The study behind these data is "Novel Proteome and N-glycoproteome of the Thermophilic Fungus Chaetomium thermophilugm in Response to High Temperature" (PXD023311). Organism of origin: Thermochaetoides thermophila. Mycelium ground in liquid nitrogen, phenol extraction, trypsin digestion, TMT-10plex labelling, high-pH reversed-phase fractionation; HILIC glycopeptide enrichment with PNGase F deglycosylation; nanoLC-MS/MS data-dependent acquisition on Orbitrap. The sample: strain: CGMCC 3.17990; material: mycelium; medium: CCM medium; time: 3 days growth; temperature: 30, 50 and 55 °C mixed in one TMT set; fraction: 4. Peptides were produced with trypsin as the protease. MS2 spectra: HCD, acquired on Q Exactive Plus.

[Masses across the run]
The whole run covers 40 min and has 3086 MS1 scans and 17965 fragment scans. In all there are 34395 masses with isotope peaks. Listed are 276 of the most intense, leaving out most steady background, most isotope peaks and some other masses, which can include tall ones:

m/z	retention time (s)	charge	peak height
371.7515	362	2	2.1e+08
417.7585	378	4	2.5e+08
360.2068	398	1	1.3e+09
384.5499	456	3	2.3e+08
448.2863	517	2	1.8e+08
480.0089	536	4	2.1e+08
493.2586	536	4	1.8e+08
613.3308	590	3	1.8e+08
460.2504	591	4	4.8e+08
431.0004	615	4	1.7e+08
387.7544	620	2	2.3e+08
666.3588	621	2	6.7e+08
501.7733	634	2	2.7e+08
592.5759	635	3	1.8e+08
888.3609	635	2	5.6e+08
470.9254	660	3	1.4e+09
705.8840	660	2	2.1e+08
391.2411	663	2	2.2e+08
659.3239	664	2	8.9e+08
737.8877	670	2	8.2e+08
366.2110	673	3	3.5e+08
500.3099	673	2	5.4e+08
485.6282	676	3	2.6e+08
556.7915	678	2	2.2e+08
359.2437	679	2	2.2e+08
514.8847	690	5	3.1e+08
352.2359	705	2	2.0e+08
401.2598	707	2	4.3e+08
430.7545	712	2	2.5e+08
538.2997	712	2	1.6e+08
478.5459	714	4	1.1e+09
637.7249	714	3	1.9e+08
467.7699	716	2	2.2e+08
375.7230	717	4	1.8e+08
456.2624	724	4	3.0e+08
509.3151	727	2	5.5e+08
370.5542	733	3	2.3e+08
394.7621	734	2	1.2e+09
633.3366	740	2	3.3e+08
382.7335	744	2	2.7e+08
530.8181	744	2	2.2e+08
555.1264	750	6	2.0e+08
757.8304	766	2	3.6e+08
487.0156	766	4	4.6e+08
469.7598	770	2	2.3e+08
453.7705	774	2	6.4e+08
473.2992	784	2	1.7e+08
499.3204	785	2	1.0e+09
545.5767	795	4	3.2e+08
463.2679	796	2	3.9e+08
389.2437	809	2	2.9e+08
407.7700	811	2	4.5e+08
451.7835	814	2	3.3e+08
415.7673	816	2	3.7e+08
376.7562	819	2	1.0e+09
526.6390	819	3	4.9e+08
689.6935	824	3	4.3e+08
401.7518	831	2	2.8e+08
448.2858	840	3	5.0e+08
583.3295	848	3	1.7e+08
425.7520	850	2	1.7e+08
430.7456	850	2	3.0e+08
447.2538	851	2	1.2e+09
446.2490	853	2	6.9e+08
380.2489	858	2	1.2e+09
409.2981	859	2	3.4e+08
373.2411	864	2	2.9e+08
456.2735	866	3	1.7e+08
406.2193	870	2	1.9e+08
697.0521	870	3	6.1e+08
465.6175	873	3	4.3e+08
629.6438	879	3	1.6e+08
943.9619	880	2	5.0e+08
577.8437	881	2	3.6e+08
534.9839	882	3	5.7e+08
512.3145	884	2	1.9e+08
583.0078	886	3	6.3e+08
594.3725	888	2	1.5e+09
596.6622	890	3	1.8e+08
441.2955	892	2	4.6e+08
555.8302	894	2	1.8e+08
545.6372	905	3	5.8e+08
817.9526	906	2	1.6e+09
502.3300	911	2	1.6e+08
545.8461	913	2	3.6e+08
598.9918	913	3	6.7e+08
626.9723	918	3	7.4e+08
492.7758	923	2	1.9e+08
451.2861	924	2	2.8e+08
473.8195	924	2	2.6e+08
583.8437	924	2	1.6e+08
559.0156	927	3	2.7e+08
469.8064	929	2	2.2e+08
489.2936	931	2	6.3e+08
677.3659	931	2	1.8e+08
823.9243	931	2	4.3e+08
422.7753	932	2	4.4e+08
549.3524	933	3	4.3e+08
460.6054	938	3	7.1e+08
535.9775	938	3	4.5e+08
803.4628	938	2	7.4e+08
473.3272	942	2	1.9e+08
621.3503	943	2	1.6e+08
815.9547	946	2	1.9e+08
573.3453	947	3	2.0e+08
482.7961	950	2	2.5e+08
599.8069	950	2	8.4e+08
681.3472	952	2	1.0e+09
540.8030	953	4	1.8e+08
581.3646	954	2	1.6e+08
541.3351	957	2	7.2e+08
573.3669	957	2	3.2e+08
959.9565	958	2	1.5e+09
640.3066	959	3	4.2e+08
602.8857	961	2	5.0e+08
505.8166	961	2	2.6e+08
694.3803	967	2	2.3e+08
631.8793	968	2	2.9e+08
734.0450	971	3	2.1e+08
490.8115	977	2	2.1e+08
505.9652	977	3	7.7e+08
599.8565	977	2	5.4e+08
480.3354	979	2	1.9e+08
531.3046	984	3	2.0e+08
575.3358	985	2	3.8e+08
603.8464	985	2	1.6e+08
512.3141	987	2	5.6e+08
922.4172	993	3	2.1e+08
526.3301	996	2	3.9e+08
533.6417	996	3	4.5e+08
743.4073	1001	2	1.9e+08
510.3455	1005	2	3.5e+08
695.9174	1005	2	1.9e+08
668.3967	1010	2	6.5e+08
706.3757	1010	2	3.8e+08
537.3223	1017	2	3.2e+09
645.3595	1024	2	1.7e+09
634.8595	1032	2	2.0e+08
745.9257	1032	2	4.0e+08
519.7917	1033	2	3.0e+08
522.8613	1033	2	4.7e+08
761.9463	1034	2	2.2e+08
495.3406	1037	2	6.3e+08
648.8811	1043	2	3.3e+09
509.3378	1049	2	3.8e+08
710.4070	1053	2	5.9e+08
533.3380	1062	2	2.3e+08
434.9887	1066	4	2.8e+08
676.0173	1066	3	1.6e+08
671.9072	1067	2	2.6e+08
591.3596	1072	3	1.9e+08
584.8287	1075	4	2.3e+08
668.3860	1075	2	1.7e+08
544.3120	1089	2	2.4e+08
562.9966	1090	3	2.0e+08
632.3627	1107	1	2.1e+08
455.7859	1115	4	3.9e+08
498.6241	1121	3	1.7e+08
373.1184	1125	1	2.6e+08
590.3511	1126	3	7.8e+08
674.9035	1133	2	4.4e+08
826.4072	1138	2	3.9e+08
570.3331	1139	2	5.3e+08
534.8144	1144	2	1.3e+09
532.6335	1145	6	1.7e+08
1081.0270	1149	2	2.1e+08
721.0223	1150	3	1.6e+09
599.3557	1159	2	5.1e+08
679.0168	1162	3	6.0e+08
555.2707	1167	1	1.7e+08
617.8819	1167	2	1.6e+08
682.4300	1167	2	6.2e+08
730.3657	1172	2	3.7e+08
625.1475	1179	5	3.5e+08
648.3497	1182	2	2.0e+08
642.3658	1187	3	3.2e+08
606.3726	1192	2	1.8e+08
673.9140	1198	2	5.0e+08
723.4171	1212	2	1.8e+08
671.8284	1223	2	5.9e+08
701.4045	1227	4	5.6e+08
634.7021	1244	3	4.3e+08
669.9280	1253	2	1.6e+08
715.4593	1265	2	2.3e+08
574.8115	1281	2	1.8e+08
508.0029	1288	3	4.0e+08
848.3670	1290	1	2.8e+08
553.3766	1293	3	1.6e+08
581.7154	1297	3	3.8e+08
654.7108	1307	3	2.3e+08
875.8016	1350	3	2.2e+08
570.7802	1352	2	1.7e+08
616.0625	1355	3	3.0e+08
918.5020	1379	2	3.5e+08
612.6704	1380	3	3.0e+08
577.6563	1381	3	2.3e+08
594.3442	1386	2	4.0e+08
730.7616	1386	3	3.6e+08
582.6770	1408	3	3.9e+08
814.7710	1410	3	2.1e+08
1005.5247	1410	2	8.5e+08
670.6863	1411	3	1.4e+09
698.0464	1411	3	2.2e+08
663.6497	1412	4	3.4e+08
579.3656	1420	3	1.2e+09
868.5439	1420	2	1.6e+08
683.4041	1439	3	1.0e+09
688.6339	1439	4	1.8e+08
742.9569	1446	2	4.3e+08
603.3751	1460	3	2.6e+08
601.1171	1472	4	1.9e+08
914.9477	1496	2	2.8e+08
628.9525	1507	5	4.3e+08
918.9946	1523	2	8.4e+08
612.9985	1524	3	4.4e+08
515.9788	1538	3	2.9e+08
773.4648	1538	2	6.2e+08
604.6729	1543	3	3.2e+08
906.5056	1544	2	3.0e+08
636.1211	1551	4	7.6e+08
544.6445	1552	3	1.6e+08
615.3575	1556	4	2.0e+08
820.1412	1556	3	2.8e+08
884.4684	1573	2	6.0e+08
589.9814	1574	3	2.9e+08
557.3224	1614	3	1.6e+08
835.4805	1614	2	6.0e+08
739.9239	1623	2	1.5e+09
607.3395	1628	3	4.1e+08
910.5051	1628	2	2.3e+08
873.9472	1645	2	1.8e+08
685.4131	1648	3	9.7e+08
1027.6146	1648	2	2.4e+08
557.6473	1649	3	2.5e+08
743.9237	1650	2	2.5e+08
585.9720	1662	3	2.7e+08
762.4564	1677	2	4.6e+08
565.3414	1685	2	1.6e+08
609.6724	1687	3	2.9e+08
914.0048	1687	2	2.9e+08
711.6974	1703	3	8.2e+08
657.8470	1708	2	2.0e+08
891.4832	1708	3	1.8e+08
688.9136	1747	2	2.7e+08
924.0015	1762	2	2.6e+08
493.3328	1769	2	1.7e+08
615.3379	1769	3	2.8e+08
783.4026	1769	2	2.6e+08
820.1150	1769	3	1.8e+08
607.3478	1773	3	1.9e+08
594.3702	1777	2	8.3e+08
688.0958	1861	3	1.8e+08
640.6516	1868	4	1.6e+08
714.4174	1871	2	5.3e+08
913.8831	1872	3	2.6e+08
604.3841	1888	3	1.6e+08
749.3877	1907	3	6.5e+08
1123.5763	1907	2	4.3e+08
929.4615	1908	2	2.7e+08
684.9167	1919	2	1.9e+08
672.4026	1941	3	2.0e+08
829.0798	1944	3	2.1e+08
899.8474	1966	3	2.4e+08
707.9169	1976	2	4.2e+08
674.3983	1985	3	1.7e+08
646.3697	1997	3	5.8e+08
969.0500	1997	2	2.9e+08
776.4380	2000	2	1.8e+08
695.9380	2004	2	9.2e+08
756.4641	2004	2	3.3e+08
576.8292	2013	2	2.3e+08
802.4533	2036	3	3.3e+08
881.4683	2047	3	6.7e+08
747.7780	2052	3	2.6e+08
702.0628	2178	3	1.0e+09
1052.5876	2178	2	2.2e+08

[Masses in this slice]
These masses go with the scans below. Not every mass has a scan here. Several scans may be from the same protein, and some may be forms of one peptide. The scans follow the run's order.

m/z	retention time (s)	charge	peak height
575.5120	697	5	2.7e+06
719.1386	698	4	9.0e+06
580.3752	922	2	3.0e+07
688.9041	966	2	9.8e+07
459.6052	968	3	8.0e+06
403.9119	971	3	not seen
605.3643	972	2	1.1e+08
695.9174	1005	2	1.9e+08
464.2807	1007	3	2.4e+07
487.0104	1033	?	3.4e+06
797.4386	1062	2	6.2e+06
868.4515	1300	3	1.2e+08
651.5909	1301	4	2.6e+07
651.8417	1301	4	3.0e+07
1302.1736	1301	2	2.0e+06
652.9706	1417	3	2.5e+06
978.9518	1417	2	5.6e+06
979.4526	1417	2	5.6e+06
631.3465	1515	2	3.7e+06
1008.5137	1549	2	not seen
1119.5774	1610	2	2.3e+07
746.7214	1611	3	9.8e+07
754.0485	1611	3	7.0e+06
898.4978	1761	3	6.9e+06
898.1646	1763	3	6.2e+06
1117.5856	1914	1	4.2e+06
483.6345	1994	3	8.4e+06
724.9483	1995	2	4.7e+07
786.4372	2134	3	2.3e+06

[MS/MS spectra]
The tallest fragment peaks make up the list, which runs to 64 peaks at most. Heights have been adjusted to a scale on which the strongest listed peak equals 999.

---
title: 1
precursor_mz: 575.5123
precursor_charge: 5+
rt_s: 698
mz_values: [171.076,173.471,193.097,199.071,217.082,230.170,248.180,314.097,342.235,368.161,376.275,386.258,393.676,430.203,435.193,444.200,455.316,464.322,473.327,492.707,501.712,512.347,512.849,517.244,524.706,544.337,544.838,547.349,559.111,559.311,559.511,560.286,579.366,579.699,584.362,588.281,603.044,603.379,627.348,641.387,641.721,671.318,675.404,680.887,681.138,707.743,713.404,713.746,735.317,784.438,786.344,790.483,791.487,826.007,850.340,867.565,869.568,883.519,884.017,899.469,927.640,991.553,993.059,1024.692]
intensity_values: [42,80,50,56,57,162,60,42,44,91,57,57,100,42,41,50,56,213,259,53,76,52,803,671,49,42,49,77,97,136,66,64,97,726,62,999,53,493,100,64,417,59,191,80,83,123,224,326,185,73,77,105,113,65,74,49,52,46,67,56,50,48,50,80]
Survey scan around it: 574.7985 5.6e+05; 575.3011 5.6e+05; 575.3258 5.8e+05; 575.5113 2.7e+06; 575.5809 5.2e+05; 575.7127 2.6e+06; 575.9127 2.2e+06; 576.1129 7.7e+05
What each peak is: b4 = 588.281, y5++ = 512.849, y9+++ = 579.699, b3 = 517.244, y10+++ = 603.379, y11+++ = 641.721, y13+++ = 713.746, y2 = 473.327, int. PK[TMT6plex]EE = 713.404, y4++ = 464.322, y12+++ = 675.404, b5 = 735.317, cleaved tag = 230.170, y5 = 1024.692, y8+++ = 547.349, b6-CH4SO = 786.344, b6 = 850.340, a4 = 560.286, int. PK[TMT6plex]E = 584.362, b5-CH4SO = 671.318, y1 = 376.275, int. DT = 217.082, y2-H2O = 455.316, int. DT-H2O = 199.071, y4 = 927.640, y5+++ = 342.235
Leading candidate: [TMT6plex]-DGDAM[Oxidation]DTDAPK[TMT6plex]EEPPK[TMT6plex]PK[TMT6plex], probability 0.99
Source protein: Uncharacterized protein (CTHT_0029880, G0S8H3, Chaetomium thermophilum)

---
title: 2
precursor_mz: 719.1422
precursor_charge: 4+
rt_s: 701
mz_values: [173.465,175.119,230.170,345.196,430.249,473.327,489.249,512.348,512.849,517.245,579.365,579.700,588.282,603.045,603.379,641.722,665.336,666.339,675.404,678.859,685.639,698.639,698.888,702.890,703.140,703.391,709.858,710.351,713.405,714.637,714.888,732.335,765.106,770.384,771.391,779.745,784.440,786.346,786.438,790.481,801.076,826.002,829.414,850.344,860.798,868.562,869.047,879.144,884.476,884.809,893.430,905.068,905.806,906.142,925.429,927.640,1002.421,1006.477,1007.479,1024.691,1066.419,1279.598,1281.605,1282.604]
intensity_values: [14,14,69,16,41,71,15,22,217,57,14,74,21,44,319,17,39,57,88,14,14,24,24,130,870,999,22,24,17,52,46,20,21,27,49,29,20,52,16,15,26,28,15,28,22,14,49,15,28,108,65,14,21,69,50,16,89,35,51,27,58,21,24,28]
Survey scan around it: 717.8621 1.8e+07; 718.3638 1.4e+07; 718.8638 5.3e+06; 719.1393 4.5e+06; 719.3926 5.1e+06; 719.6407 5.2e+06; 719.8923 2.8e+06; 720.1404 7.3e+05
Same neutral mass as scan 1, in a different charge state and at about the same time. The peaks in common include scan 1's y2, y4, y5, y5++, y9+++, y10+++, y11+++ and y12+++.
What each peak is: precursor-CH4SO++++ iso1 = 703.391, precursor-CH4SO++++ = 703.140, y10+++ = 603.379, y5++ = 512.849, b8-CH4SO = 1002.421, y12+++ = 675.404, y9+++ = 579.700, y2 = 473.327, cleaved tag = 230.170, b8 = 1066.419, b3 = 517.245, b6-CH4SO = 786.346, precursor-H2O++++ = 714.637, b13++ = 925.429, y9++ = 869.047, precursor-NH3++++ = 714.888, b6 = 850.344, y5 = 1024.691, b16+++ = 801.076, b4 = 588.282, y11+++ = 641.722, int. PK[TMT6plex]EE = 713.405, y15+++ = 786.438, y4 = 927.640, b1 = 345.196, a3 = 489.249
Leading candidate: [TMT6plex]-DGDAM[Oxidation]DTDAPK[TMT6plex]EEPPK[TMT6plex]PK[TMT6plex], probability 0.90
Source protein: Uncharacterized protein (CTHT_0029880, G0S8H3, Chaetomium thermophilum)

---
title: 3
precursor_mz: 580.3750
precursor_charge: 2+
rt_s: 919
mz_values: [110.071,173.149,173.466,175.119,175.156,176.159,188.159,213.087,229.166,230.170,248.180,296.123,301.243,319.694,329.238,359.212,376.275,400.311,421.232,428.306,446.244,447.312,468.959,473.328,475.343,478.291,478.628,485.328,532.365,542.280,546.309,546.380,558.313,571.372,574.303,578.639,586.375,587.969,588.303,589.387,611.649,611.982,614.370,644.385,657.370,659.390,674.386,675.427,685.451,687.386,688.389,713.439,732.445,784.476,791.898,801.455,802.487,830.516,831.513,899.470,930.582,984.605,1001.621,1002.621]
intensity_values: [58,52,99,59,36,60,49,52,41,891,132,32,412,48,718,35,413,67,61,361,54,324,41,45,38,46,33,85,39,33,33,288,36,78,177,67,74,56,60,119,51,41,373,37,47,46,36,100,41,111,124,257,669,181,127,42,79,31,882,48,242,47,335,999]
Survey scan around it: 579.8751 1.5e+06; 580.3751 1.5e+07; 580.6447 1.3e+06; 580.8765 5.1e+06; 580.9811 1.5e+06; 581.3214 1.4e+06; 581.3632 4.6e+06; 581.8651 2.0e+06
What each peak is: cleaved tag = 230.170, y6 = 831.513, b1 = 329.238, y5 = 732.445, y1 = 376.275, a1 = 301.243, b4 = 614.370, b2 = 428.306, y2 = 447.312, y3 = 546.380, b5 = 713.439, b6 = 784.476, y4 = 675.427, b3 = 485.328, precursor-H2O++ = 571.372, a4 = 586.375, a2 = 400.311
Leading candidate: [TMT6plex]-VVGEVAK[TMT6plex], probability 0.99
Source protein: Putative oxysterol binding protein (CTHT_0051110, G0SDA8, Chaetomium thermophilum)

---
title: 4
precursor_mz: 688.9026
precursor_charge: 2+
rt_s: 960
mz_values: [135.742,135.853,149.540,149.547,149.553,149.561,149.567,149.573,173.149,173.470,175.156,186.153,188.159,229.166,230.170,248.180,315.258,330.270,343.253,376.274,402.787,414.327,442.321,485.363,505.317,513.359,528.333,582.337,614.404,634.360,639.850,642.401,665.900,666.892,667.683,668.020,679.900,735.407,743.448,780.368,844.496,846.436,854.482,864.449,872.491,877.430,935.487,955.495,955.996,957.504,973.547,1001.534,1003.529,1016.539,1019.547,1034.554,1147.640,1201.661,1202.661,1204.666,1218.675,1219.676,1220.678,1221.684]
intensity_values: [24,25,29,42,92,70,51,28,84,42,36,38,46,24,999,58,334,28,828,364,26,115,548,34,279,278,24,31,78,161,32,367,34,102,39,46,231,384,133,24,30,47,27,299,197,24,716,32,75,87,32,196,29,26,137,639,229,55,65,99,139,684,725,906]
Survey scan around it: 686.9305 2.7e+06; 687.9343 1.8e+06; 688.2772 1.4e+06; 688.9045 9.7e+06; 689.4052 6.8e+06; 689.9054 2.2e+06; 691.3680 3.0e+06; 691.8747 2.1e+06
What each peak is: cleaved tag = 230.170, b1 = 343.253, y6 = 935.487, y7 = 1034.554, b2 = 442.321, y4 = 735.407, b4 = 642.401, y1 = 376.274, a1 = 315.258, y5 = 864.449, y2 = 505.317, b3 = 513.359, precursor-H2O++ = 679.900, b6 = 872.491, b7 = 1001.534, y3 = 634.360, b5 = 743.448, a2 = 414.327, a4 = 614.404, y5-H2O = 846.436, a3 = 485.363, a6 = 844.496, b6-H2O = 854.482, y7-H2O = 1016.539
Leading candidate: [TMT6plex]-LVAETEEK[TMT6plex], probability 0.99
Source protein: Uncharacterized protein (CTHT_0029880, G0S8H3, Chaetomium thermophilum)

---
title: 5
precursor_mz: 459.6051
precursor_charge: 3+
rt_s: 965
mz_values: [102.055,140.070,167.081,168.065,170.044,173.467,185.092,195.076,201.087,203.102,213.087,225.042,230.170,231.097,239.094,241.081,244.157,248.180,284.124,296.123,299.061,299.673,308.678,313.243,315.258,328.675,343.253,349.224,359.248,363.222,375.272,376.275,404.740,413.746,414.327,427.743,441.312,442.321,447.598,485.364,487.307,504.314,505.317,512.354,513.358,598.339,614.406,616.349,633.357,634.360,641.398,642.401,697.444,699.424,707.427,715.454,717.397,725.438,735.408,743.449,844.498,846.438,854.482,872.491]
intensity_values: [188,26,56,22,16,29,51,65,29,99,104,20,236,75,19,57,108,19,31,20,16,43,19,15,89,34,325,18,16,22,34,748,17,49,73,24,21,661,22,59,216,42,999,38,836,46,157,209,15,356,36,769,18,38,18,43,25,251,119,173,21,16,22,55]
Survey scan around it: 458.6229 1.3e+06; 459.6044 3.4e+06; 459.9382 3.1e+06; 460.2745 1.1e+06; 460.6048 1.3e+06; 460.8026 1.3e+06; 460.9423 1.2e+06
Same neutral mass as scan 4, in a different charge state and at about the same time. Recurring here: scan 4's b3, b4, b5, b6, y1, y2, y3 and y4.
What each peak is: y2 = 505.317, b3 = 513.358, b4 = 642.401, y1 = 376.275, b2 = 442.321, y3 = 634.360, b1 = 343.253, b5-H2O = 725.438, cleaved tag = 230.170, y2-H2O = 487.307, y3-H2O = 616.349, imm. E = 102.055, b5 = 743.449, a4 = 614.406, y4 = 735.408, y2-H2O++ = 244.157, int. ET-H2O = 213.087, int. ET-CO = 203.102, a1 = 315.258, int. ET = 231.097, a2 = 414.327, a3 = 485.364, b6 = 872.491, a5 = 715.454, int. AE = 201.087, y4-H2O = 717.397, b6-H2O = 854.482, a6 = 844.498, y3-H2O++ = 308.678, y5-H2O = 846.438, y1-NH3 = 359.248
Leading candidate: [TMT6plex]-LVAETEEK[TMT6plex], probability 0.99
Source protein: Uncharacterized protein (CTHT_0029880, G0S8H3, Chaetomium thermophilum)

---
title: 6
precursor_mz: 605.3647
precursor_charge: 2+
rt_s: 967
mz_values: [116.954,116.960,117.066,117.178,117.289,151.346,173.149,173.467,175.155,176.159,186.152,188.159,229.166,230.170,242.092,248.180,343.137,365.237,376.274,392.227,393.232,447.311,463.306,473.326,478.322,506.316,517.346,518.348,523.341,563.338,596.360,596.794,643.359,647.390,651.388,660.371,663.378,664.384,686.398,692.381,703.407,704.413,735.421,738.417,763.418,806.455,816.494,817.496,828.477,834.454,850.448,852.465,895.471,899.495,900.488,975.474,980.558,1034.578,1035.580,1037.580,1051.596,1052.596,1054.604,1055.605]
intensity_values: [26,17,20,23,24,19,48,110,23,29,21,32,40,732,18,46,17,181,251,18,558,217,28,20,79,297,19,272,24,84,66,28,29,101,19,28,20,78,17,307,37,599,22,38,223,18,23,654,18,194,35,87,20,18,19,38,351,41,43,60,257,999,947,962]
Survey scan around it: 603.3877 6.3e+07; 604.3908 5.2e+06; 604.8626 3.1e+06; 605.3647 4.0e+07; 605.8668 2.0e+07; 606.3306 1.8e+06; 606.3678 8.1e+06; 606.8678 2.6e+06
What each peak is: cleaved tag = 230.170, y6 = 817.496, y5 = 704.413, b1 = 393.232, b4 = 692.381, b2 = 506.316, y3 = 518.348, y1 = 376.274, b5 = 763.418, y2 = 447.311, b6 = 834.454, a1 = 365.237, y4 = 647.390, b3 = 563.338, a2 = 478.322, a4 = 664.384, precursor-H2O++ = 596.360, a5 = 735.421, a6 = 806.455, y5-H2O = 686.398
Leading candidate: [TMT6plex]-YLGEAAK[TMT6plex], probability 0.99
Source protein: Uncharacterized protein (CTHT_0029880, G0S8H3, Chaetomium thermophilum)

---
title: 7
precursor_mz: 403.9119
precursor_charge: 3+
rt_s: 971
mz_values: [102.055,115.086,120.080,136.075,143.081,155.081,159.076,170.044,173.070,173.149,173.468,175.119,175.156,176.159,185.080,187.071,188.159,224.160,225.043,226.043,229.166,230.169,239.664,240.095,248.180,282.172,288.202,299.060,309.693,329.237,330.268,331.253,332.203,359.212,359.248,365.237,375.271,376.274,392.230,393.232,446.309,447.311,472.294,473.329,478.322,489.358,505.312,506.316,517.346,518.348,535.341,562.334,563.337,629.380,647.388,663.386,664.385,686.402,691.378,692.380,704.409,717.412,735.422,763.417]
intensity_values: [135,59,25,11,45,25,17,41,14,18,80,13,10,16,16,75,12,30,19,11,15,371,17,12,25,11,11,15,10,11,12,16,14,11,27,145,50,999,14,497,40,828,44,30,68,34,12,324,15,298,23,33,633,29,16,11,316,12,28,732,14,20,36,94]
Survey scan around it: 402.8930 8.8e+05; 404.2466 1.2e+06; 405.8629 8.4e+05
Same neutral mass as scan 6, in a different charge state and at about the same time. The peaks in common include scan 6's b3, b4, b5, y1, y2, y3, y4 and y5.
What each peak is: y1 = 376.274, y2 = 447.311, b4 = 692.380, b3 = 563.337, b1 = 393.232, cleaved tag = 230.169, b2 = 506.316, a4 = 664.385, y3 = 518.348, a1 = 365.237, imm. E = 102.055, b5 = 763.417, int. GE = 187.071, a2 = 478.322, int. AA-CO = 115.086, int. AA = 143.081, a5 = 735.422, y2++ = 224.160, y4-H2O = 629.380, y1-NH3 = 359.248, a3 = 535.341, int. GE-CO = 159.076, y4 = 647.388, y5 = 704.409, y5-H2O = 686.402, imm. Y = 136.075
Leading candidate: [TMT6plex]-YLGEAAK[TMT6plex], probability 0.99
Source protein: Uncharacterized protein (CTHT_0029880, G0S8H3, Chaetomium thermophilum)

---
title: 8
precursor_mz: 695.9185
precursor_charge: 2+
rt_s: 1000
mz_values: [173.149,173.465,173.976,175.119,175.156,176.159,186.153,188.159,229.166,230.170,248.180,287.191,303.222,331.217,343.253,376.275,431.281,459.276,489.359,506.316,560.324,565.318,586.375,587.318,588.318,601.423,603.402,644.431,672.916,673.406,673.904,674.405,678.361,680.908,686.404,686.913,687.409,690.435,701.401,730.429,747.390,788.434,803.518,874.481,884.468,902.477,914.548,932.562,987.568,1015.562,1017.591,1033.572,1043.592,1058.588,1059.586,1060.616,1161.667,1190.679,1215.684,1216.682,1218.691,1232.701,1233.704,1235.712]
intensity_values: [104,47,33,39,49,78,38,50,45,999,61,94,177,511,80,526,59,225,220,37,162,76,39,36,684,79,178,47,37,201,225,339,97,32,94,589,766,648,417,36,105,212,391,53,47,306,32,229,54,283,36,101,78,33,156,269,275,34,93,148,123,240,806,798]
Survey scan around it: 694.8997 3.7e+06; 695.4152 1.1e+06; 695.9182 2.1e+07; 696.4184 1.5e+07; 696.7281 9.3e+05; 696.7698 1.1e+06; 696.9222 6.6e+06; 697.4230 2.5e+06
What each peak is: cleaved tag = 230.170, precursor-NH3++ = 687.409, b3 = 588.318, y4 = 690.435, precursor-H2O++ = 686.913, y1 = 376.275, b1 = 331.217, b4 = 701.401, y5 = 803.518, b6 = 902.477, b7 = 1015.562, y7 = 1060.616, y6 = 932.562, b2 = 459.276, y2 = 489.359, b5 = 788.434, y4-NH3 = 673.406, y3 = 603.402, a1 = 303.222, a3 = 560.324, y7-NH3 = 1043.592, a2 = 431.281, a7 = 987.568, a6 = 874.481, b6-H2O = 884.468, y3-NH3 = 586.375, y6-H2O = 914.548
Leading candidate: [TMT6plex]-TQEISNLK[TMT6plex], probability 0.99
Source protein: Uncharacterized protein (CTHT_0029880, G0S8H3, Chaetomium thermophilum)

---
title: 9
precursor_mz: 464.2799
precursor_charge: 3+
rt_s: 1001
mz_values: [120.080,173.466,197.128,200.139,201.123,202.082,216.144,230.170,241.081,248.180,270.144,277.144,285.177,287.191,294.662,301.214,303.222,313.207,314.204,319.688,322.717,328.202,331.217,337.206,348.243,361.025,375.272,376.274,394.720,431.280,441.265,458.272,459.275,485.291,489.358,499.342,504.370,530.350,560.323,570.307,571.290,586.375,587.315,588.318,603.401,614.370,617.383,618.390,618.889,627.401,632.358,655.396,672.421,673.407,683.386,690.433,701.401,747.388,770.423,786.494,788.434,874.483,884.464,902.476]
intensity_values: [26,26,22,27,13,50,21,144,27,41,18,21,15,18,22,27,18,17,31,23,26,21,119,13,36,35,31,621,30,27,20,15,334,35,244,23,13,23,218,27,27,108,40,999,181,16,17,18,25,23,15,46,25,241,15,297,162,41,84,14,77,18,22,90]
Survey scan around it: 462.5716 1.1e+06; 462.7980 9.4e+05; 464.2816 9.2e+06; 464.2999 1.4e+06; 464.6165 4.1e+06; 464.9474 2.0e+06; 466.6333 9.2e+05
Same neutral mass as scan 8, at another charge and at about the same time. Shared peaks include that scan's b3, b4, b5, b6, y1, y2, y3 and y4.
What each peak is: b3 = 588.318, y1 = 376.274, b2 = 459.275, y4 = 690.433, y2 = 489.358, y4-NH3 = 673.407, a3 = 560.323, y3 = 603.401, b4 = 701.401, cleaved tag = 230.170, b1 = 331.217, y3-NH3 = 586.375, b6 = 902.476, b5-H2O = 770.423, b5 = 788.434, int. SN = 202.082, b3-NH3 = 571.290, a2 = 431.280, b3-H2O = 570.307, y4-H2O = 672.421, b6-H2O = 884.464, b2-H2O = 441.265, a6 = 874.483, a1 = 303.222, b4-H2O = 683.386, y5-NH3 = 786.494, y4-NH3++ = 337.206, int. IS = 201.123
Leading candidate: [TMT6plex]-TQEISNLK[TMT6plex], probability 0.99
Source protein: Uncharacterized protein (CTHT_0029880, G0S8H3, Chaetomium thermophilum)

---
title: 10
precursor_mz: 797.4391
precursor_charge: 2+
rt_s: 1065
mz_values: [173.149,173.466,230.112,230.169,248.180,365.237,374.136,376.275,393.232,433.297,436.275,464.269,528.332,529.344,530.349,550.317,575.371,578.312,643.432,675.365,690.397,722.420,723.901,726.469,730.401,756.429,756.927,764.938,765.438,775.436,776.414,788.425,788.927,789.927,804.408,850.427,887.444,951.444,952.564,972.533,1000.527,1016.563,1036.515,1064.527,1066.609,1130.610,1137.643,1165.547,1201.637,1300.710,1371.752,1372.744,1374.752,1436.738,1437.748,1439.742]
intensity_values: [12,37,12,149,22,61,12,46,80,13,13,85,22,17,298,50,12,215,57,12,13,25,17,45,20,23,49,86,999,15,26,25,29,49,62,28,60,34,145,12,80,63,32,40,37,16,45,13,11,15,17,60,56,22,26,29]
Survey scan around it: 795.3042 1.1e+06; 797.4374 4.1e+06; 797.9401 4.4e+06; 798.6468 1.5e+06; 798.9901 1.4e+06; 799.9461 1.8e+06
What each peak is: precursor-CH4SO++ = 765.438, y3 = 530.349, b3 = 578.312, cleaved tag = 230.169, y7-CH4SO = 952.564, b2 = 464.269, b1 = 393.232, b7-CH4SO = 1000.527, y7 = 1016.563, b5 = 804.408, a1 = 365.237, b6-CH4SO = 887.444, y4 = 643.432, a3 = 550.317, y1 = 376.275, y5-CH4SO = 726.469, y9-CH4SO = 1137.643, b7 = 1064.527, y8-CH4SO = 1066.609, b6 = 951.444, precursor-NH3++ = 788.927, a5 = 776.414, precursor-H2O++ = 788.425, y8 = 1130.610, a2 = 436.275, y2 = 433.297, int. PEM[Oxidation] = 374.136, b4 = 675.365, y9 = 1201.637
Leading candidate: [TMT6plex]-YANPEM[Oxidation]LPGK[TMT6plex], probability 0.99
Source protein: Uncharacterized protein (CTHT_0029880, G0S8H3, Chaetomium thermophilum)

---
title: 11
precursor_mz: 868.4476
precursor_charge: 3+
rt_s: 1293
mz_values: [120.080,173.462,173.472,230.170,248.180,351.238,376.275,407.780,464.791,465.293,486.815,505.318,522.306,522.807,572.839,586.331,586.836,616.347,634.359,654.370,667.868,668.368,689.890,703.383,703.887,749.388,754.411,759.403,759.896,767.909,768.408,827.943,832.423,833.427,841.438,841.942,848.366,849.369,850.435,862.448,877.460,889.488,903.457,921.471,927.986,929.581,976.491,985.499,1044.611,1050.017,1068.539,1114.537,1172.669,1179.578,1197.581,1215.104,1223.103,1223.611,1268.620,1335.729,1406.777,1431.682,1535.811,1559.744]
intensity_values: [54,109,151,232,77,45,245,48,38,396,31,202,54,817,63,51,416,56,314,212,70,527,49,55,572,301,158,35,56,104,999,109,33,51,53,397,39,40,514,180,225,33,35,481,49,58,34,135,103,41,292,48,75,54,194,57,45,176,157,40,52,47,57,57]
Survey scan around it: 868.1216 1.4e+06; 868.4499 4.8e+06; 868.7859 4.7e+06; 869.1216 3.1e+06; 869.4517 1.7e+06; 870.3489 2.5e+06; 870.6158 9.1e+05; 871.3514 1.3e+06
What each peak is: b9++ = 768.408, b5++ = 522.807, b8++ = 703.887, b7++ = 668.368, y5 = 850.435, y6 = 921.471, b6++ = 586.836, b10++ = 841.942, b4++ = 465.293, y3 = 634.359, y4 = 749.388, y7 = 1068.539, y1 = 376.275, cleaved tag = 230.170, b11++ = 877.460, y2 = 505.318, y8 = 1197.581, precursor-H2O+++ = 862.448, y9 = 1268.620, b13++ = 985.499, b5 = 1044.611, b6 = 1172.669, b4 = 929.581, y11 = 1559.744, b9 = 1535.811, y3-H2O = 616.347, b9-NH3++ = 759.896, imm. F = 120.080, y8-H2O = 1179.578, b8 = 1406.777, b10-NH3++ = 833.427, b12++ = 927.986, b3++ = 407.780, b15++ = 1114.537, y10 = 1431.682, b2++ = 351.238, b14++ = 1050.017, b7 = 1335.729, y6-H2O = 903.457, b9-H2O++ = 759.403, b13-H2O++ = 976.491, y5-H2O = 832.423
Leading candidate: [TMT6plex]-NK[TMT6plex]LDDQYAEFATDEEK[TMT6plex], probability 0.98
Source protein: Uncharacterized protein (CTHT_0029880, G0S8H3, Chaetomium thermophilum)

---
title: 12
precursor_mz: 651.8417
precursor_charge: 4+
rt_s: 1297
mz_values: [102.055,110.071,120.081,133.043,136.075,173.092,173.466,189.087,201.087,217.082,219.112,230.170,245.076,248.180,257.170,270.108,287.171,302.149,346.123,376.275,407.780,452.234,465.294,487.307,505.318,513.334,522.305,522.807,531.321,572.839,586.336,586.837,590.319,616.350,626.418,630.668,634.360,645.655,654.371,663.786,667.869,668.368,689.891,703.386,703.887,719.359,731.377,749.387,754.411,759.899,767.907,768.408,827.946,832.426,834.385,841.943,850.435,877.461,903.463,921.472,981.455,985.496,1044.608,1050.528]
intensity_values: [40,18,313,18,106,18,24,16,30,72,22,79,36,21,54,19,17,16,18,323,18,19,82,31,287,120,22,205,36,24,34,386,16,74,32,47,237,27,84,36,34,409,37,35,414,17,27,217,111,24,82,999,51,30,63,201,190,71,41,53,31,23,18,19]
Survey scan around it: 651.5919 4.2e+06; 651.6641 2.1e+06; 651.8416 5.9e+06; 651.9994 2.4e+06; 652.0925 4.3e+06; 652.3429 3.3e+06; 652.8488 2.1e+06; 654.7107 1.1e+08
What each peak is: b9++ = 768.408, b8++ = 703.887, b7++ = 668.368, b6++ = 586.837, y1 = 376.275, imm. F = 120.081, y2 = 505.318, y3 = 634.360, y4 = 749.387, b5++ = 522.807, b10++ = 841.943, y5 = 850.435, imm. Y = 136.075, b4++ = 465.294, cleaved tag = 230.170, y3-H2O = 616.350, int. TD = 217.082, b11++ = 877.461, y6 = 921.472, y6-H2O = 903.463, imm. E = 102.055, int. DE = 245.076, y2-H2O = 487.307, int. AE = 201.087, y5-H2O = 832.426, y4-H2O = 731.377, b9-NH3++ = 759.899, b13++ = 985.496, int. FA = 219.112, y6-H2O++ = 452.234, y7-H2O = 1050.528, int. TDE = 346.123, int. AT = 173.092, b5 = 1044.608, b3++ = 407.780, int. TD-CO = 189.087
Leading candidate: [TMT6plex]-NK[TMT6plex]LDDQYAEFATDEEK[TMT6plex] selected as M+1, probability 0.98
Source protein: Uncharacterized protein (CTHT_0029880, G0S8H3, Chaetomium thermophilum)

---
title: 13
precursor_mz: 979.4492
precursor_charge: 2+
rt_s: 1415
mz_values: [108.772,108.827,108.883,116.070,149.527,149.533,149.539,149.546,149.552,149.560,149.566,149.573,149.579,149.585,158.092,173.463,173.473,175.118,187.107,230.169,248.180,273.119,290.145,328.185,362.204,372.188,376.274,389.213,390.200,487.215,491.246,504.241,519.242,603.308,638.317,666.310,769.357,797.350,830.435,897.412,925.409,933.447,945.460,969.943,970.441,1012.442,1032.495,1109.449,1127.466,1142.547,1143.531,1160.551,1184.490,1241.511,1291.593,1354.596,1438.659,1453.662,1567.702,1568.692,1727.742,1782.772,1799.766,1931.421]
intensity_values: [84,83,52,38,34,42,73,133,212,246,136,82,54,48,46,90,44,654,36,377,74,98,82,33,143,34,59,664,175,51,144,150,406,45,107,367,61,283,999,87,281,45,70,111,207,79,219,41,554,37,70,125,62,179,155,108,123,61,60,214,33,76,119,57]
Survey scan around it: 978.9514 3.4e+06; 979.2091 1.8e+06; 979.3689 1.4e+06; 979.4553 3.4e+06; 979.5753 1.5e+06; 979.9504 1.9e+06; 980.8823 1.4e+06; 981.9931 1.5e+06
What each peak is: y8 = 830.435, y3 = 389.213, y1 = 175.118, b7 = 1127.466, b2 = 519.242, cleaved tag = 230.169, b3 = 666.310, b4 = 797.350, b5 = 925.409, y10 = 1032.495, b12 = 1568.692, precursor-NH3++ = 970.441, b9 = 1241.511, b1 = 390.200, y12 = 1291.593, y4 = 504.241, a2 = 491.246, a1 = 362.204, y11 = 1160.551, y13 = 1438.659, precursor-H2O++ = 969.943, b10 = 1354.596, a3 = 638.317, y2-NH3 = 273.119, a5 = 897.412, y2 = 290.145, b6 = 1012.442, b14 = 1782.772, y9 = 945.460, y11-NH3 = 1143.531, b8 = 1184.490, b11 = 1453.662, a4 = 769.357, y14 = 1567.702, y4-NH3 = 487.215, y1-NH3 = 158.092, y5 = 603.308, b7-H2O = 1109.449, y11-H2O = 1142.547, y3-NH3 = 372.188, int. LVD = 328.185
Leading candidate: [TMT6plex]-C[Carbamidomethyl]EFMQSDGGLVDVDR selected as M+1, probability 0.99
Source protein: Putative oxysterol binding protein (CTHT_0051110, G0SDA8, Chaetomium thermophilum)

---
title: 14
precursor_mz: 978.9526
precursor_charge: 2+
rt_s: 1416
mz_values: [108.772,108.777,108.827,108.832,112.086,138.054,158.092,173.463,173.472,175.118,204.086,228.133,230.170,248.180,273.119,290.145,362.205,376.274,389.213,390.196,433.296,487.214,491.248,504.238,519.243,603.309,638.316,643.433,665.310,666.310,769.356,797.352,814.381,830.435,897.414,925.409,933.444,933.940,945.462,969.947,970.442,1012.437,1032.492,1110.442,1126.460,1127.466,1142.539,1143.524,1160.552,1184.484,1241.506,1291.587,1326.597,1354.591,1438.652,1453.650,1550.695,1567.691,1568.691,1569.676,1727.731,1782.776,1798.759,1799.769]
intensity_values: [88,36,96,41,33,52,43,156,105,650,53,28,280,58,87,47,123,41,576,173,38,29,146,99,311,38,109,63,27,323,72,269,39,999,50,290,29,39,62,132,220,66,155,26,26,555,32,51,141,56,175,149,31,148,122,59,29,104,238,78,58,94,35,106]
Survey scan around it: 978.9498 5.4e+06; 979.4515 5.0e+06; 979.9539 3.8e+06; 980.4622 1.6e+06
What each peak is: y8 = 830.435, y1 = 175.118, y3 = 389.213, b7 = 1127.466, b3 = 666.310, b2 = 519.243, b5 = 925.409, cleaved tag = 230.170, b4 = 797.352, b12 = 1568.691, precursor-NH3++ = 970.442, b9 = 1241.506, b1 = 390.196, y10 = 1032.492, y12 = 1291.587, b10 = 1354.591, a2 = 491.248, y11 = 1160.552, precursor-H2O++ = 969.947, a1 = 362.205, y13 = 1438.652, a3 = 638.316, y14 = 1567.691, y4 = 504.238, b14 = 1782.776, y2-NH3 = 273.119, a4 = 769.356, b6 = 1012.437, y9 = 945.462, b11 = 1453.650, b8 = 1184.484, y11-NH3 = 1143.524, a5 = 897.414, y2 = 290.145, y1-NH3 = 158.092, y5 = 603.309, imm. R-NH3 = 112.086, y11-H2O = 1142.539, a10 = 1326.597, y4-NH3 = 487.214, b12-H2O = 1550.695, int. GGL = 228.133, b7-NH3 = 1110.442
Leading candidate: [TMT6plex]-C[Carbamidomethyl]EFMQSDGGLVDVDR, probability 0.99
Source protein: Putative oxysterol binding protein (CTHT_0051110, G0SDA8, Chaetomium thermophilum)

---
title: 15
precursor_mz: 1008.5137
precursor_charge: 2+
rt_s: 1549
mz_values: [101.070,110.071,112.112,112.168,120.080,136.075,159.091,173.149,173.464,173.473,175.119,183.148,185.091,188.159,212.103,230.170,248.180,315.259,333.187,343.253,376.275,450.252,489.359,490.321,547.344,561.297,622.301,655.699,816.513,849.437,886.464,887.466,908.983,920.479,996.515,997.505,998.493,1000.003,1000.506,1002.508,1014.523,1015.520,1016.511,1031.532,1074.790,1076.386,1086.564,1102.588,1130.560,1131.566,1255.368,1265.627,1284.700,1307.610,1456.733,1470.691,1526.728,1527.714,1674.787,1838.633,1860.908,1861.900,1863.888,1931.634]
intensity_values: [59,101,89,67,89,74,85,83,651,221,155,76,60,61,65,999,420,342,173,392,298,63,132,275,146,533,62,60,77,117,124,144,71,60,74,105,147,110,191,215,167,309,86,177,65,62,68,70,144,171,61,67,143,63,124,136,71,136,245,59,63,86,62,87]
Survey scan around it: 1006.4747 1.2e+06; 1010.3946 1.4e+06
What each peak is: cleaved tag = 230.170, y5 = 561.297, b1 = 343.253, a1 = 315.259, b2 = 490.321, b7 = 1002.508, precursor-NH3++ iso1 = 1000.506, y3 = 333.187, b8 iso1 = 1131.566, y9 = 1014.523, y1 = 175.119, b3 = 547.344, b8 = 1130.560, y8 = 886.464, precursor-NH3++ = 1000.003, imm. F = 120.080, y9-H2O = 996.515, imm. Q = 101.070
Leading candidate: [TMT6plex]-IFGPNEDQPLDVEASR, probability 0.99
Source protein: Putative oxysterol binding protein (CTHT_0051110, G0SDA8, Chaetomium thermophilum)

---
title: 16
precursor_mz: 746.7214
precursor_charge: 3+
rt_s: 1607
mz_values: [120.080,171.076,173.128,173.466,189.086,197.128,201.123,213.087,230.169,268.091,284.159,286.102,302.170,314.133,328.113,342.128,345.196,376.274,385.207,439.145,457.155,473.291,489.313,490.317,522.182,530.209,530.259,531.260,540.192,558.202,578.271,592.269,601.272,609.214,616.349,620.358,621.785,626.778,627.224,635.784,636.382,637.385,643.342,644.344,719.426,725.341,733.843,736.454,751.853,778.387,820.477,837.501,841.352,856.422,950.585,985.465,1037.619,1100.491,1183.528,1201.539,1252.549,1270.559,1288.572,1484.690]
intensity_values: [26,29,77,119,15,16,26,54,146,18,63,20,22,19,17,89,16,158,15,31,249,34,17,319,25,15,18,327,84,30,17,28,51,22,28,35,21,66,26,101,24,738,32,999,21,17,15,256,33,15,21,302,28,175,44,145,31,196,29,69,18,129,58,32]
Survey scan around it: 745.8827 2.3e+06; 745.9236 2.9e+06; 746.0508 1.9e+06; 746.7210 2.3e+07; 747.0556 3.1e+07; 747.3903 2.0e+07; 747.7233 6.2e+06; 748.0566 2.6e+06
What each peak is: b4 = 644.344, y3 = 637.385, b3 = 531.260, y2 = 490.317, y5 = 837.501, y4 = 736.454, int. PDED = 457.155, b8 = 1100.491, b6 = 856.422, y1 = 376.274, cleaved tag = 230.169, b7 = 985.465, b10-H2O = 1270.559, int. PDE = 342.128, int. SL-CO = 173.128, b9 = 1201.539, int. TSL-H2O = 284.159, b10 = 1288.572, int. PD = 213.087, y6 = 950.585, y3-NH3 = 620.358, y2-NH3 = 473.291, b12-H2O = 1484.690, y7 = 1037.619, int. PDEDT = 558.202, b9-H2O = 1183.528, int. TS-H2O = 171.076, a4 = 616.349, imm. F = 120.080, int. SL = 201.123, int. TSL = 302.170, y4-NH3 = 719.426, y5-NH3 = 820.477, b1 = 345.196, int. TS = 189.086
Leading candidate: [TMT6plex]-DADIPDEDTSLTVFNK[TMT6plex], probability 0.99
Source protein: Uncharacterized protein (CTHT_0029880, G0S8H3, Chaetomium thermophilum)

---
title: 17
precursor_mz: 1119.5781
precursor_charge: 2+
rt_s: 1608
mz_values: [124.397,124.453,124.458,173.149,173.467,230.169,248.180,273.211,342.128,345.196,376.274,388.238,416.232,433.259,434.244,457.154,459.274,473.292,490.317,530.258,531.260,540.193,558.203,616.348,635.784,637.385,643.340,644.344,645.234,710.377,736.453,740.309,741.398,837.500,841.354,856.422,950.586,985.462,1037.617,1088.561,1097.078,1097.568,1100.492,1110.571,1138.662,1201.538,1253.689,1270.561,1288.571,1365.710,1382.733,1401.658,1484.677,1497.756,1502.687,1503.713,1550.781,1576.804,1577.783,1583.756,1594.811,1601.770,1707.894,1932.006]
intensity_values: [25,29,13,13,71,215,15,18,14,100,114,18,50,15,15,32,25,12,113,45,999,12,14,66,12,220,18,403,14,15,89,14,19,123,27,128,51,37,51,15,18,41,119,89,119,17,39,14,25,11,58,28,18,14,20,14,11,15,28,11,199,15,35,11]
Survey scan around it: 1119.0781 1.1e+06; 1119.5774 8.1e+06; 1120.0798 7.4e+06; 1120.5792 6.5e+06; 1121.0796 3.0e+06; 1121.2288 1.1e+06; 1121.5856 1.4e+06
The same neutral mass as scan 16, at another charge and at about the same time. The peaks in common include that scan's b10, y1, y2, y3, y4, y5, y6 and y7.
What each peak is: b3 = 531.260, b4 = 644.344, y3 = 637.385, cleaved tag = 230.169, y12 = 1594.811, b6 = 856.422, y5 = 837.500, y8 = 1138.662, b8 = 1100.492, y1 = 376.274, y2 = 490.317, b1 = 345.196, y4 = 736.453, precursor-H2O++ = 1110.571, a4 = 616.348, y10 = 1382.733, y6 = 950.586, y7 = 1037.617, b2 = 416.232, y9 = 1253.689, b7 = 985.462, y13 = 1707.894, int. PDED = 457.154, b11 = 1401.658, y12-NH3 = 1577.783, b10 = 1288.571, b5 = 741.398, b12-H2O = 1484.677, a2 = 388.238, b9 = 1201.538, y12-H2O = 1576.804, b13 = 1601.770, int. PDE = 342.128, y11 = 1497.756, int. PDEDTS = 645.234, int. PDEDT = 558.203, b10-H2O = 1270.561, y2-NH3 = 473.292, b13-H2O = 1583.756, y10-NH3 = 1365.710
Leading candidate: [TMT6plex]-DADIPDEDTSLTVFNK[TMT6plex], probability 0.99
Source protein: Uncharacterized protein (CTHT_0029880, G0S8H3, Chaetomium thermophilum)

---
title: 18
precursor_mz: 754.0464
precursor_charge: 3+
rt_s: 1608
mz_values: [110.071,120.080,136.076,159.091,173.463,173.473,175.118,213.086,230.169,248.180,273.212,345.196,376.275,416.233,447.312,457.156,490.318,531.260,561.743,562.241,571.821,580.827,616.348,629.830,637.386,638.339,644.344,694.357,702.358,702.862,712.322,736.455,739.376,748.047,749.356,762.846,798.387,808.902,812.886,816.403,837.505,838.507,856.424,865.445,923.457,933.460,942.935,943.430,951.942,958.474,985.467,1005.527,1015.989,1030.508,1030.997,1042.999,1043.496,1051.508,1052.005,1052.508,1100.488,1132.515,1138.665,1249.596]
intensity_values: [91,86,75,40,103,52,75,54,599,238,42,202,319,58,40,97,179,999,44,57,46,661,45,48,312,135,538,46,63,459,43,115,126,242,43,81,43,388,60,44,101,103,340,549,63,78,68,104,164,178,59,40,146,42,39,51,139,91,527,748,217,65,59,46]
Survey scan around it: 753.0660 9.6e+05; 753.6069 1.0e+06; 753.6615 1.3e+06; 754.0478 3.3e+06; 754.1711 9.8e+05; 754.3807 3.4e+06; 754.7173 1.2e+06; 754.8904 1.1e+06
Relative to scan 16, this peptide measures about 21.97 Da heavier. The peaks in common include that scan's b4, b6, b7, y1, y2, y3, y4 and y5.
What each peak is: b3 = 531.260, cleaved tag = 230.169, y13++ = 865.445, b4 = 644.344, y10++ = 702.862, y12++ = 808.902, b6 = 856.424, y1 = 376.275, y3 = 637.386, precursor-H2O+++ = 748.047, b1 = 345.196, y2 = 490.318, y15++ = 958.474, y9++ = 638.339, y4 = 736.455, y5 iso1 = 838.507, y5 = 837.505, imm. F = 120.080, b7 = 985.467, y8 = 1138.665, b2 = 416.233, int. PD = 213.086, y9-NH3++ = 629.830, a4 = 616.348
Leading candidate: [TMT6plex]-DADIPDEDTSLTVFNK[TMT6plex], carrying a sodium ion in place of a proton (+21.982 Da) at an undetermined site, probability 0.90
Source protein: Uncharacterized protein (CTHT_0029880, G0S8H3, Chaetomium thermophilum)

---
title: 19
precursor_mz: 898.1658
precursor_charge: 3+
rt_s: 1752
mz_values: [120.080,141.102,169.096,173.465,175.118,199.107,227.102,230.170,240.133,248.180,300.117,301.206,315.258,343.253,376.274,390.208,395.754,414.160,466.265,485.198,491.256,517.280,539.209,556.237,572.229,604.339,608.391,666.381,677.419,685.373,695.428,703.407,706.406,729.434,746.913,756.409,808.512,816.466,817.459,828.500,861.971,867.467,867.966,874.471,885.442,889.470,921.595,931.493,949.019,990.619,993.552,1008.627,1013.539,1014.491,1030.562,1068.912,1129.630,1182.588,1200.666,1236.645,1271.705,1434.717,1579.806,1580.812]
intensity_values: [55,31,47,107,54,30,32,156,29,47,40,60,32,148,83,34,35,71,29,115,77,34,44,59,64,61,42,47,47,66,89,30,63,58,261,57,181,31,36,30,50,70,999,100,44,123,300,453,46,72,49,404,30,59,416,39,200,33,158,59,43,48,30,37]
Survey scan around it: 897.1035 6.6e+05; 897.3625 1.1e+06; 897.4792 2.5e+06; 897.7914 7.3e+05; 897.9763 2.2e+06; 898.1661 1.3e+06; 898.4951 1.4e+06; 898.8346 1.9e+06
What each peak is: y9 = 931.493, y10 = 1030.562, b8 = 1008.627, b7 = 921.595, y11 = 1129.630, b6 = 808.512, y12 = 1200.666, cleaved tag = 230.170, b1 = 343.253, int. PSDNA = 485.198, y8 = 874.471, b5 = 695.428, y4 = 491.256, b8-H2O = 990.619, int. PSDN = 414.160, y5 = 604.339, int. PSDNAA = 556.237, y1 = 175.118, int. PA = 169.096, b5-H2O = 677.419, y13 = 1271.705, b4 = 608.391, int. PSD = 300.117, y7 = 817.459, y3 = 390.208, a1 = 315.258, int. PA-CO = 141.102, y10-NH3 = 1013.539, y6 = 703.407, int. PPASL = 466.265
Leading candidate: [TMT6plex]-IPPASLLSPSDNAAVVGGNVLTSQR, probability 0.99
Source protein: Putative oxysterol binding protein (CTHT_0051110, G0SDA8, Chaetomium thermophilum)

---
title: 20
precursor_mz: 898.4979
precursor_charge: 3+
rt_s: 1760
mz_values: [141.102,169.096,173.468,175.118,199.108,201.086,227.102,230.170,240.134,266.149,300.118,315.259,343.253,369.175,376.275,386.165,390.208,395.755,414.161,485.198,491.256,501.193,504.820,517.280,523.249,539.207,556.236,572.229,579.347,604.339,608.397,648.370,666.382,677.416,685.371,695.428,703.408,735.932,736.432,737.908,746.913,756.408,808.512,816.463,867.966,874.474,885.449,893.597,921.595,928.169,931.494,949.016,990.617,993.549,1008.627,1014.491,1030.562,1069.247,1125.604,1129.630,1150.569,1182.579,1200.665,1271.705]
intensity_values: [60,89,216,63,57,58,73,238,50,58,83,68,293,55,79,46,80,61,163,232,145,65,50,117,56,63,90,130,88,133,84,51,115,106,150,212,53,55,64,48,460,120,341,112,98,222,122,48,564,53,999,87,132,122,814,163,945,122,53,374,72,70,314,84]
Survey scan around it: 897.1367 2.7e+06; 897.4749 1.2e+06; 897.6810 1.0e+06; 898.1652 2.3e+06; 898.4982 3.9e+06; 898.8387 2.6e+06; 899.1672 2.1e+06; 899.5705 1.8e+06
What each peak is: y9 = 931.494, y10 = 1030.562, b8 = 1008.627, b7 = 921.595, y11 = 1129.630, b6 = 808.512, y12 = 1200.665, b1 = 343.253, cleaved tag = 230.170, int. PSDNA = 485.198, y8 = 874.474, b5 = 695.428, int. PSDN = 414.161, y4 = 491.256, y5 = 604.339, b8-H2O = 990.617, b5-H2O = 677.416, int. PSDNAA = 556.236, int. PA = 169.096, int. PPASLL = 579.347, b4 = 608.397, y13 = 1271.705, int. PSD = 300.118, y3 = 390.208, a1 = 315.259, y1 = 175.118, int. PA-CO = 141.102, int. PPA = 266.149, y6 = 703.408, a7 = 893.597
Leading candidate: [TMT6plex]-IPPASLLSPSDNAAVVGGNVLTSQR selected as M+1, probability 0.99
Source protein: Putative oxysterol binding protein (CTHT_0051110, G0SDA8, Chaetomium thermophilum)

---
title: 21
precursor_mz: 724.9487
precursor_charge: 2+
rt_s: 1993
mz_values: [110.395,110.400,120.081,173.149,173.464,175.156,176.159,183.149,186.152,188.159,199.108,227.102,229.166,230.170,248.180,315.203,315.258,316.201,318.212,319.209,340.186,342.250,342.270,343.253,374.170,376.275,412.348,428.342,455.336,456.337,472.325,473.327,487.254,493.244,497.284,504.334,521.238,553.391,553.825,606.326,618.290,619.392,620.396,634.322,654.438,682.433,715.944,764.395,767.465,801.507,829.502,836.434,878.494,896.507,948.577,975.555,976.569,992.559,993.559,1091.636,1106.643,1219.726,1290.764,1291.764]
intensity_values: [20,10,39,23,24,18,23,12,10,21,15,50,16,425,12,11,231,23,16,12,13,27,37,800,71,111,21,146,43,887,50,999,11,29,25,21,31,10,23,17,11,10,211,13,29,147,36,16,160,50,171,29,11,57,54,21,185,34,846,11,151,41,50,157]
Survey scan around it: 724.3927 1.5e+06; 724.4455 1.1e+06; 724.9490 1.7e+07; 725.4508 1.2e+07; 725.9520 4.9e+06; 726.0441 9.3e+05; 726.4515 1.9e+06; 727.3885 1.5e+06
What each peak is: y2 = 473.327, b2 = 456.337, y6 = 993.559, b1 = 343.253, cleaved tag = 230.170, a1 = 315.258, y3 = 620.396, b6 = 976.569, b5 = 829.502, y4 = 767.465, y7 = 1106.643, b4 = 682.433, a2 = 428.342, y1 = 376.275, int. PEF = 374.170, y5 = 896.507, a6 = 948.577, a5 = 801.507, int. PE = 227.102, imm. F = 120.081, precursor-H2O++ = 715.944, int. PEFF = 521.238, a4 = 654.438, y6++ = 497.284, y7++ = 553.825, y6-H2O = 975.555, int. PE-CO = 199.108, int. LPE = 340.186, y5-H2O = 878.494, int. LPEF = 487.254, int. PEFFP = 618.290, b3 = 553.391
Leading candidate: [TMT6plex]-LLPEFFPK[TMT6plex], probability 0.99
Source protein: Putative oxysterol binding protein (CTHT_0051110, G0SDA8, Chaetomium thermophilum)

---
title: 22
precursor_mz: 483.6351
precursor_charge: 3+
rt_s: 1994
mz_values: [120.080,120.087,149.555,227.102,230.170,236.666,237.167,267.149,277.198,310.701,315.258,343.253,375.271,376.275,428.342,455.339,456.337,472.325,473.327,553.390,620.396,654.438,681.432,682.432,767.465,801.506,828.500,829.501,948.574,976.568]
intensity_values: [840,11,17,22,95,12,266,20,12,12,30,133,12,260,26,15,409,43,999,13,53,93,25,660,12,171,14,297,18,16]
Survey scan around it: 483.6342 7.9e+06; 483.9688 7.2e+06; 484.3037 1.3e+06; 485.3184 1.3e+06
The same neutral mass as scan 21, at another charge and at about the same time. The peaks in common include scan 21's b3, b4, b5, b6, y1, y2, y3 and y4.
What each peak is: y2 = 473.327, imm. F = 120.080, b4 = 682.432, b2 = 456.337, b5 = 829.501, y2++ = 237.167, y1 = 376.275, a5 = 801.506, b1 = 343.253, cleaved tag = 230.170, a4 = 654.438, y3 = 620.396, a1 = 315.258, a2 = 428.342, int. PE = 227.102, a6 = 948.574, b6 = 976.568, b3 = 553.390, y3++ = 310.701, y4 = 767.465
Leading candidate: [TMT6plex]-LLPEFFPK[TMT6plex], probability 0.99
Source protein: Putative oxysterol binding protein (CTHT_0051110, G0SDA8, Chaetomium thermophilum)

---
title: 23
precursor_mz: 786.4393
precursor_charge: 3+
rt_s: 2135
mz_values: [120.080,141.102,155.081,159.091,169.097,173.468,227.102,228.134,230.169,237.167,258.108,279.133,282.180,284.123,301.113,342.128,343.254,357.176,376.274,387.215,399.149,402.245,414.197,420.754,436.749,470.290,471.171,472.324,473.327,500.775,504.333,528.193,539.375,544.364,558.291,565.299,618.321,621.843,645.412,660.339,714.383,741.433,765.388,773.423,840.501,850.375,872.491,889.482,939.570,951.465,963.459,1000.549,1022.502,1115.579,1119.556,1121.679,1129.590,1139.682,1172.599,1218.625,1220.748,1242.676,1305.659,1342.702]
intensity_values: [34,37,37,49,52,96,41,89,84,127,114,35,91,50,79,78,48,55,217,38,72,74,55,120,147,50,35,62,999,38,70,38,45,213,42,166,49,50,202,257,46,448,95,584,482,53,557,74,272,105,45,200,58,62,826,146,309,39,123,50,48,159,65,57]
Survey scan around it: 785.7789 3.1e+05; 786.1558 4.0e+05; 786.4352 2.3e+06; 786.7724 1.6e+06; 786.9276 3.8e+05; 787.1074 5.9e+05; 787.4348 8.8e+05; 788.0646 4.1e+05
What each peak is: y9 = 1119.556, b6 = 840.501, b5 = 741.433, b7 = 939.570, b9-H2O = 1121.679, y7 = 951.465, y6 = 765.388, cleaved tag = 230.169, y3 = 402.245, y11 = 1305.659, y8 = 1022.502, y10 = 1218.625, imm. W = 159.091, y5 = 618.321, b10-H2O = 1220.748, b1 = 343.254, b3 = 539.375, b9 = 1139.682, imm. F = 120.080
Leading candidate: [TMT6plex]-LPVSDVVISVPAWFTDVQR, probability 0.99
Source protein: Uncharacterized protein (CTHT_0029880, G0S8H3, Chaetomium thermophilum)

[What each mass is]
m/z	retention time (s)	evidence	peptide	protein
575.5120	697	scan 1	[TMT6plex]-DGDAM[Oxidation]DTDAPK[TMT6plex]EEPPK[TMT6plex]PK[TMT6plex]	Uncharacterized protein (G0S8H3)
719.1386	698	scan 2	[TMT6plex]-DGDAM[Oxidation]DTDAPK[TMT6plex]EEPPK[TMT6plex]PK[TMT6plex]	Uncharacterized protein (G0S8H3)
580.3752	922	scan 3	[TMT6plex]-VVGEVAK[TMT6plex]	Putative oxysterol binding protein (G0SDA8)
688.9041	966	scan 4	[TMT6plex]-LVAETEEK[TMT6plex]	Uncharacterized protein (G0S8H3)
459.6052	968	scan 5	[TMT6plex]-LVAETEEK[TMT6plex]	Uncharacterized protein (G0S8H3)
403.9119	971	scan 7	[TMT6plex]-YLGEAAK[TMT6plex]	Uncharacterized protein (G0S8H3)
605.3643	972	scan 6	[TMT6plex]-YLGEAAK[TMT6plex]	Uncharacterized protein (G0S8H3)
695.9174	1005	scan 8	[TMT6plex]-TQEISNLK[TMT6plex]	Uncharacterized protein (G0S8H3)
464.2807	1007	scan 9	[TMT6plex]-TQEISNLK[TMT6plex]	Uncharacterized protein (G0S8H3)
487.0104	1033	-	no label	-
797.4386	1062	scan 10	[TMT6plex]-YANPEM[Oxidation]LPGK[TMT6plex]	Uncharacterized protein (G0S8H3)
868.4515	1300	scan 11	[TMT6plex]-NK[TMT6plex]LDDQYAEFATDEEK[TMT6plex]	Uncharacterized protein (G0S8H3)
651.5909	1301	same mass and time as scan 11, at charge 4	[TMT6plex]-NK[TMT6plex]LDDQYAEFATDEEK[TMT6plex]	Uncharacterized protein (G0S8H3)
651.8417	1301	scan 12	[TMT6plex]-NK[TMT6plex]LDDQYAEFATDEEK[TMT6plex] selected as M+1	Uncharacterized protein (G0S8H3)
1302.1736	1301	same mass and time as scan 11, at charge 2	[TMT6plex]-NK[TMT6plex]LDDQYAEFATDEEK[TMT6plex]	Uncharacterized protein (G0S8H3)
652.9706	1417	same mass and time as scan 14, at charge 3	[TMT6plex]-C[Carbamidomethyl]EFMQSDGGLVDVDR	Putative oxysterol binding protein (G0SDA8)
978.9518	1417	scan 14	[TMT6plex]-C[Carbamidomethyl]EFMQSDGGLVDVDR	Putative oxysterol binding protein (G0SDA8)
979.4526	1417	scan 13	[TMT6plex]-C[Carbamidomethyl]EFMQSDGGLVDVDR selected as M+1	Putative oxysterol binding protein (G0SDA8)
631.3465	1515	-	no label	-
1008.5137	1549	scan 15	[TMT6plex]-IFGPNEDQPLDVEASR	Putative oxysterol binding protein (G0SDA8)
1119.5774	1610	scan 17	[TMT6plex]-DADIPDEDTSLTVFNK[TMT6plex]	Uncharacterized protein (G0S8H3)
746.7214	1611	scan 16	[TMT6plex]-DADIPDEDTSLTVFNK[TMT6plex]	Uncharacterized protein (G0S8H3)
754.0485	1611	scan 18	[TMT6plex]-DADIPDEDTSLTVFNK[TMT6plex] and a sodium ion in place of a proton (+21.982 Da), position not fixed by the fragments	Uncharacterized protein (G0S8H3)
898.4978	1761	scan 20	[TMT6plex]-IPPASLLSPSDNAAVVGGNVLTSQR selected as M+1	Putative oxysterol binding protein (G0SDA8)
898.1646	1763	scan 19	[TMT6plex]-IPPASLLSPSDNAAVVGGNVLTSQR	Putative oxysterol binding protein (G0SDA8)
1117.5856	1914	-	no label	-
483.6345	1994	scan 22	[TMT6plex]-LLPEFFPK[TMT6plex]	Putative oxysterol binding protein (G0SDA8)
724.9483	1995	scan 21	[TMT6plex]-LLPEFFPK[TMT6plex]	Putative oxysterol binding protein (G0SDA8)
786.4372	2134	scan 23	[TMT6plex]-LPVSDVVISVPAWFTDVQR	Uncharacterized protein (G0S8H3)

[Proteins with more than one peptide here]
- Scans 1, 2, 4, 5, 6, 7, 8, 9, 10, 11, 12, 16, 17, 18 and 23: 8 peptides of Uncharacterized protein (CTHT_0029880, G0S8H3, Chaetomium thermophilum). These scans cover residues 47-61, 134-152, 407-422, 446-455, 530-547, 590-597 and 610-625 of its 757 residues.
- Scans 3, 13, 14, 15, 19, 20, 21 and 22: 5 peptides of Putative oxysterol binding protein (CTHT_0051110, G0SDA8, Chaetomium thermophilum). These scans cover residues 1259-1265, 1330-1344, 1467-1490 and 2126-2150 of its 2394 residues.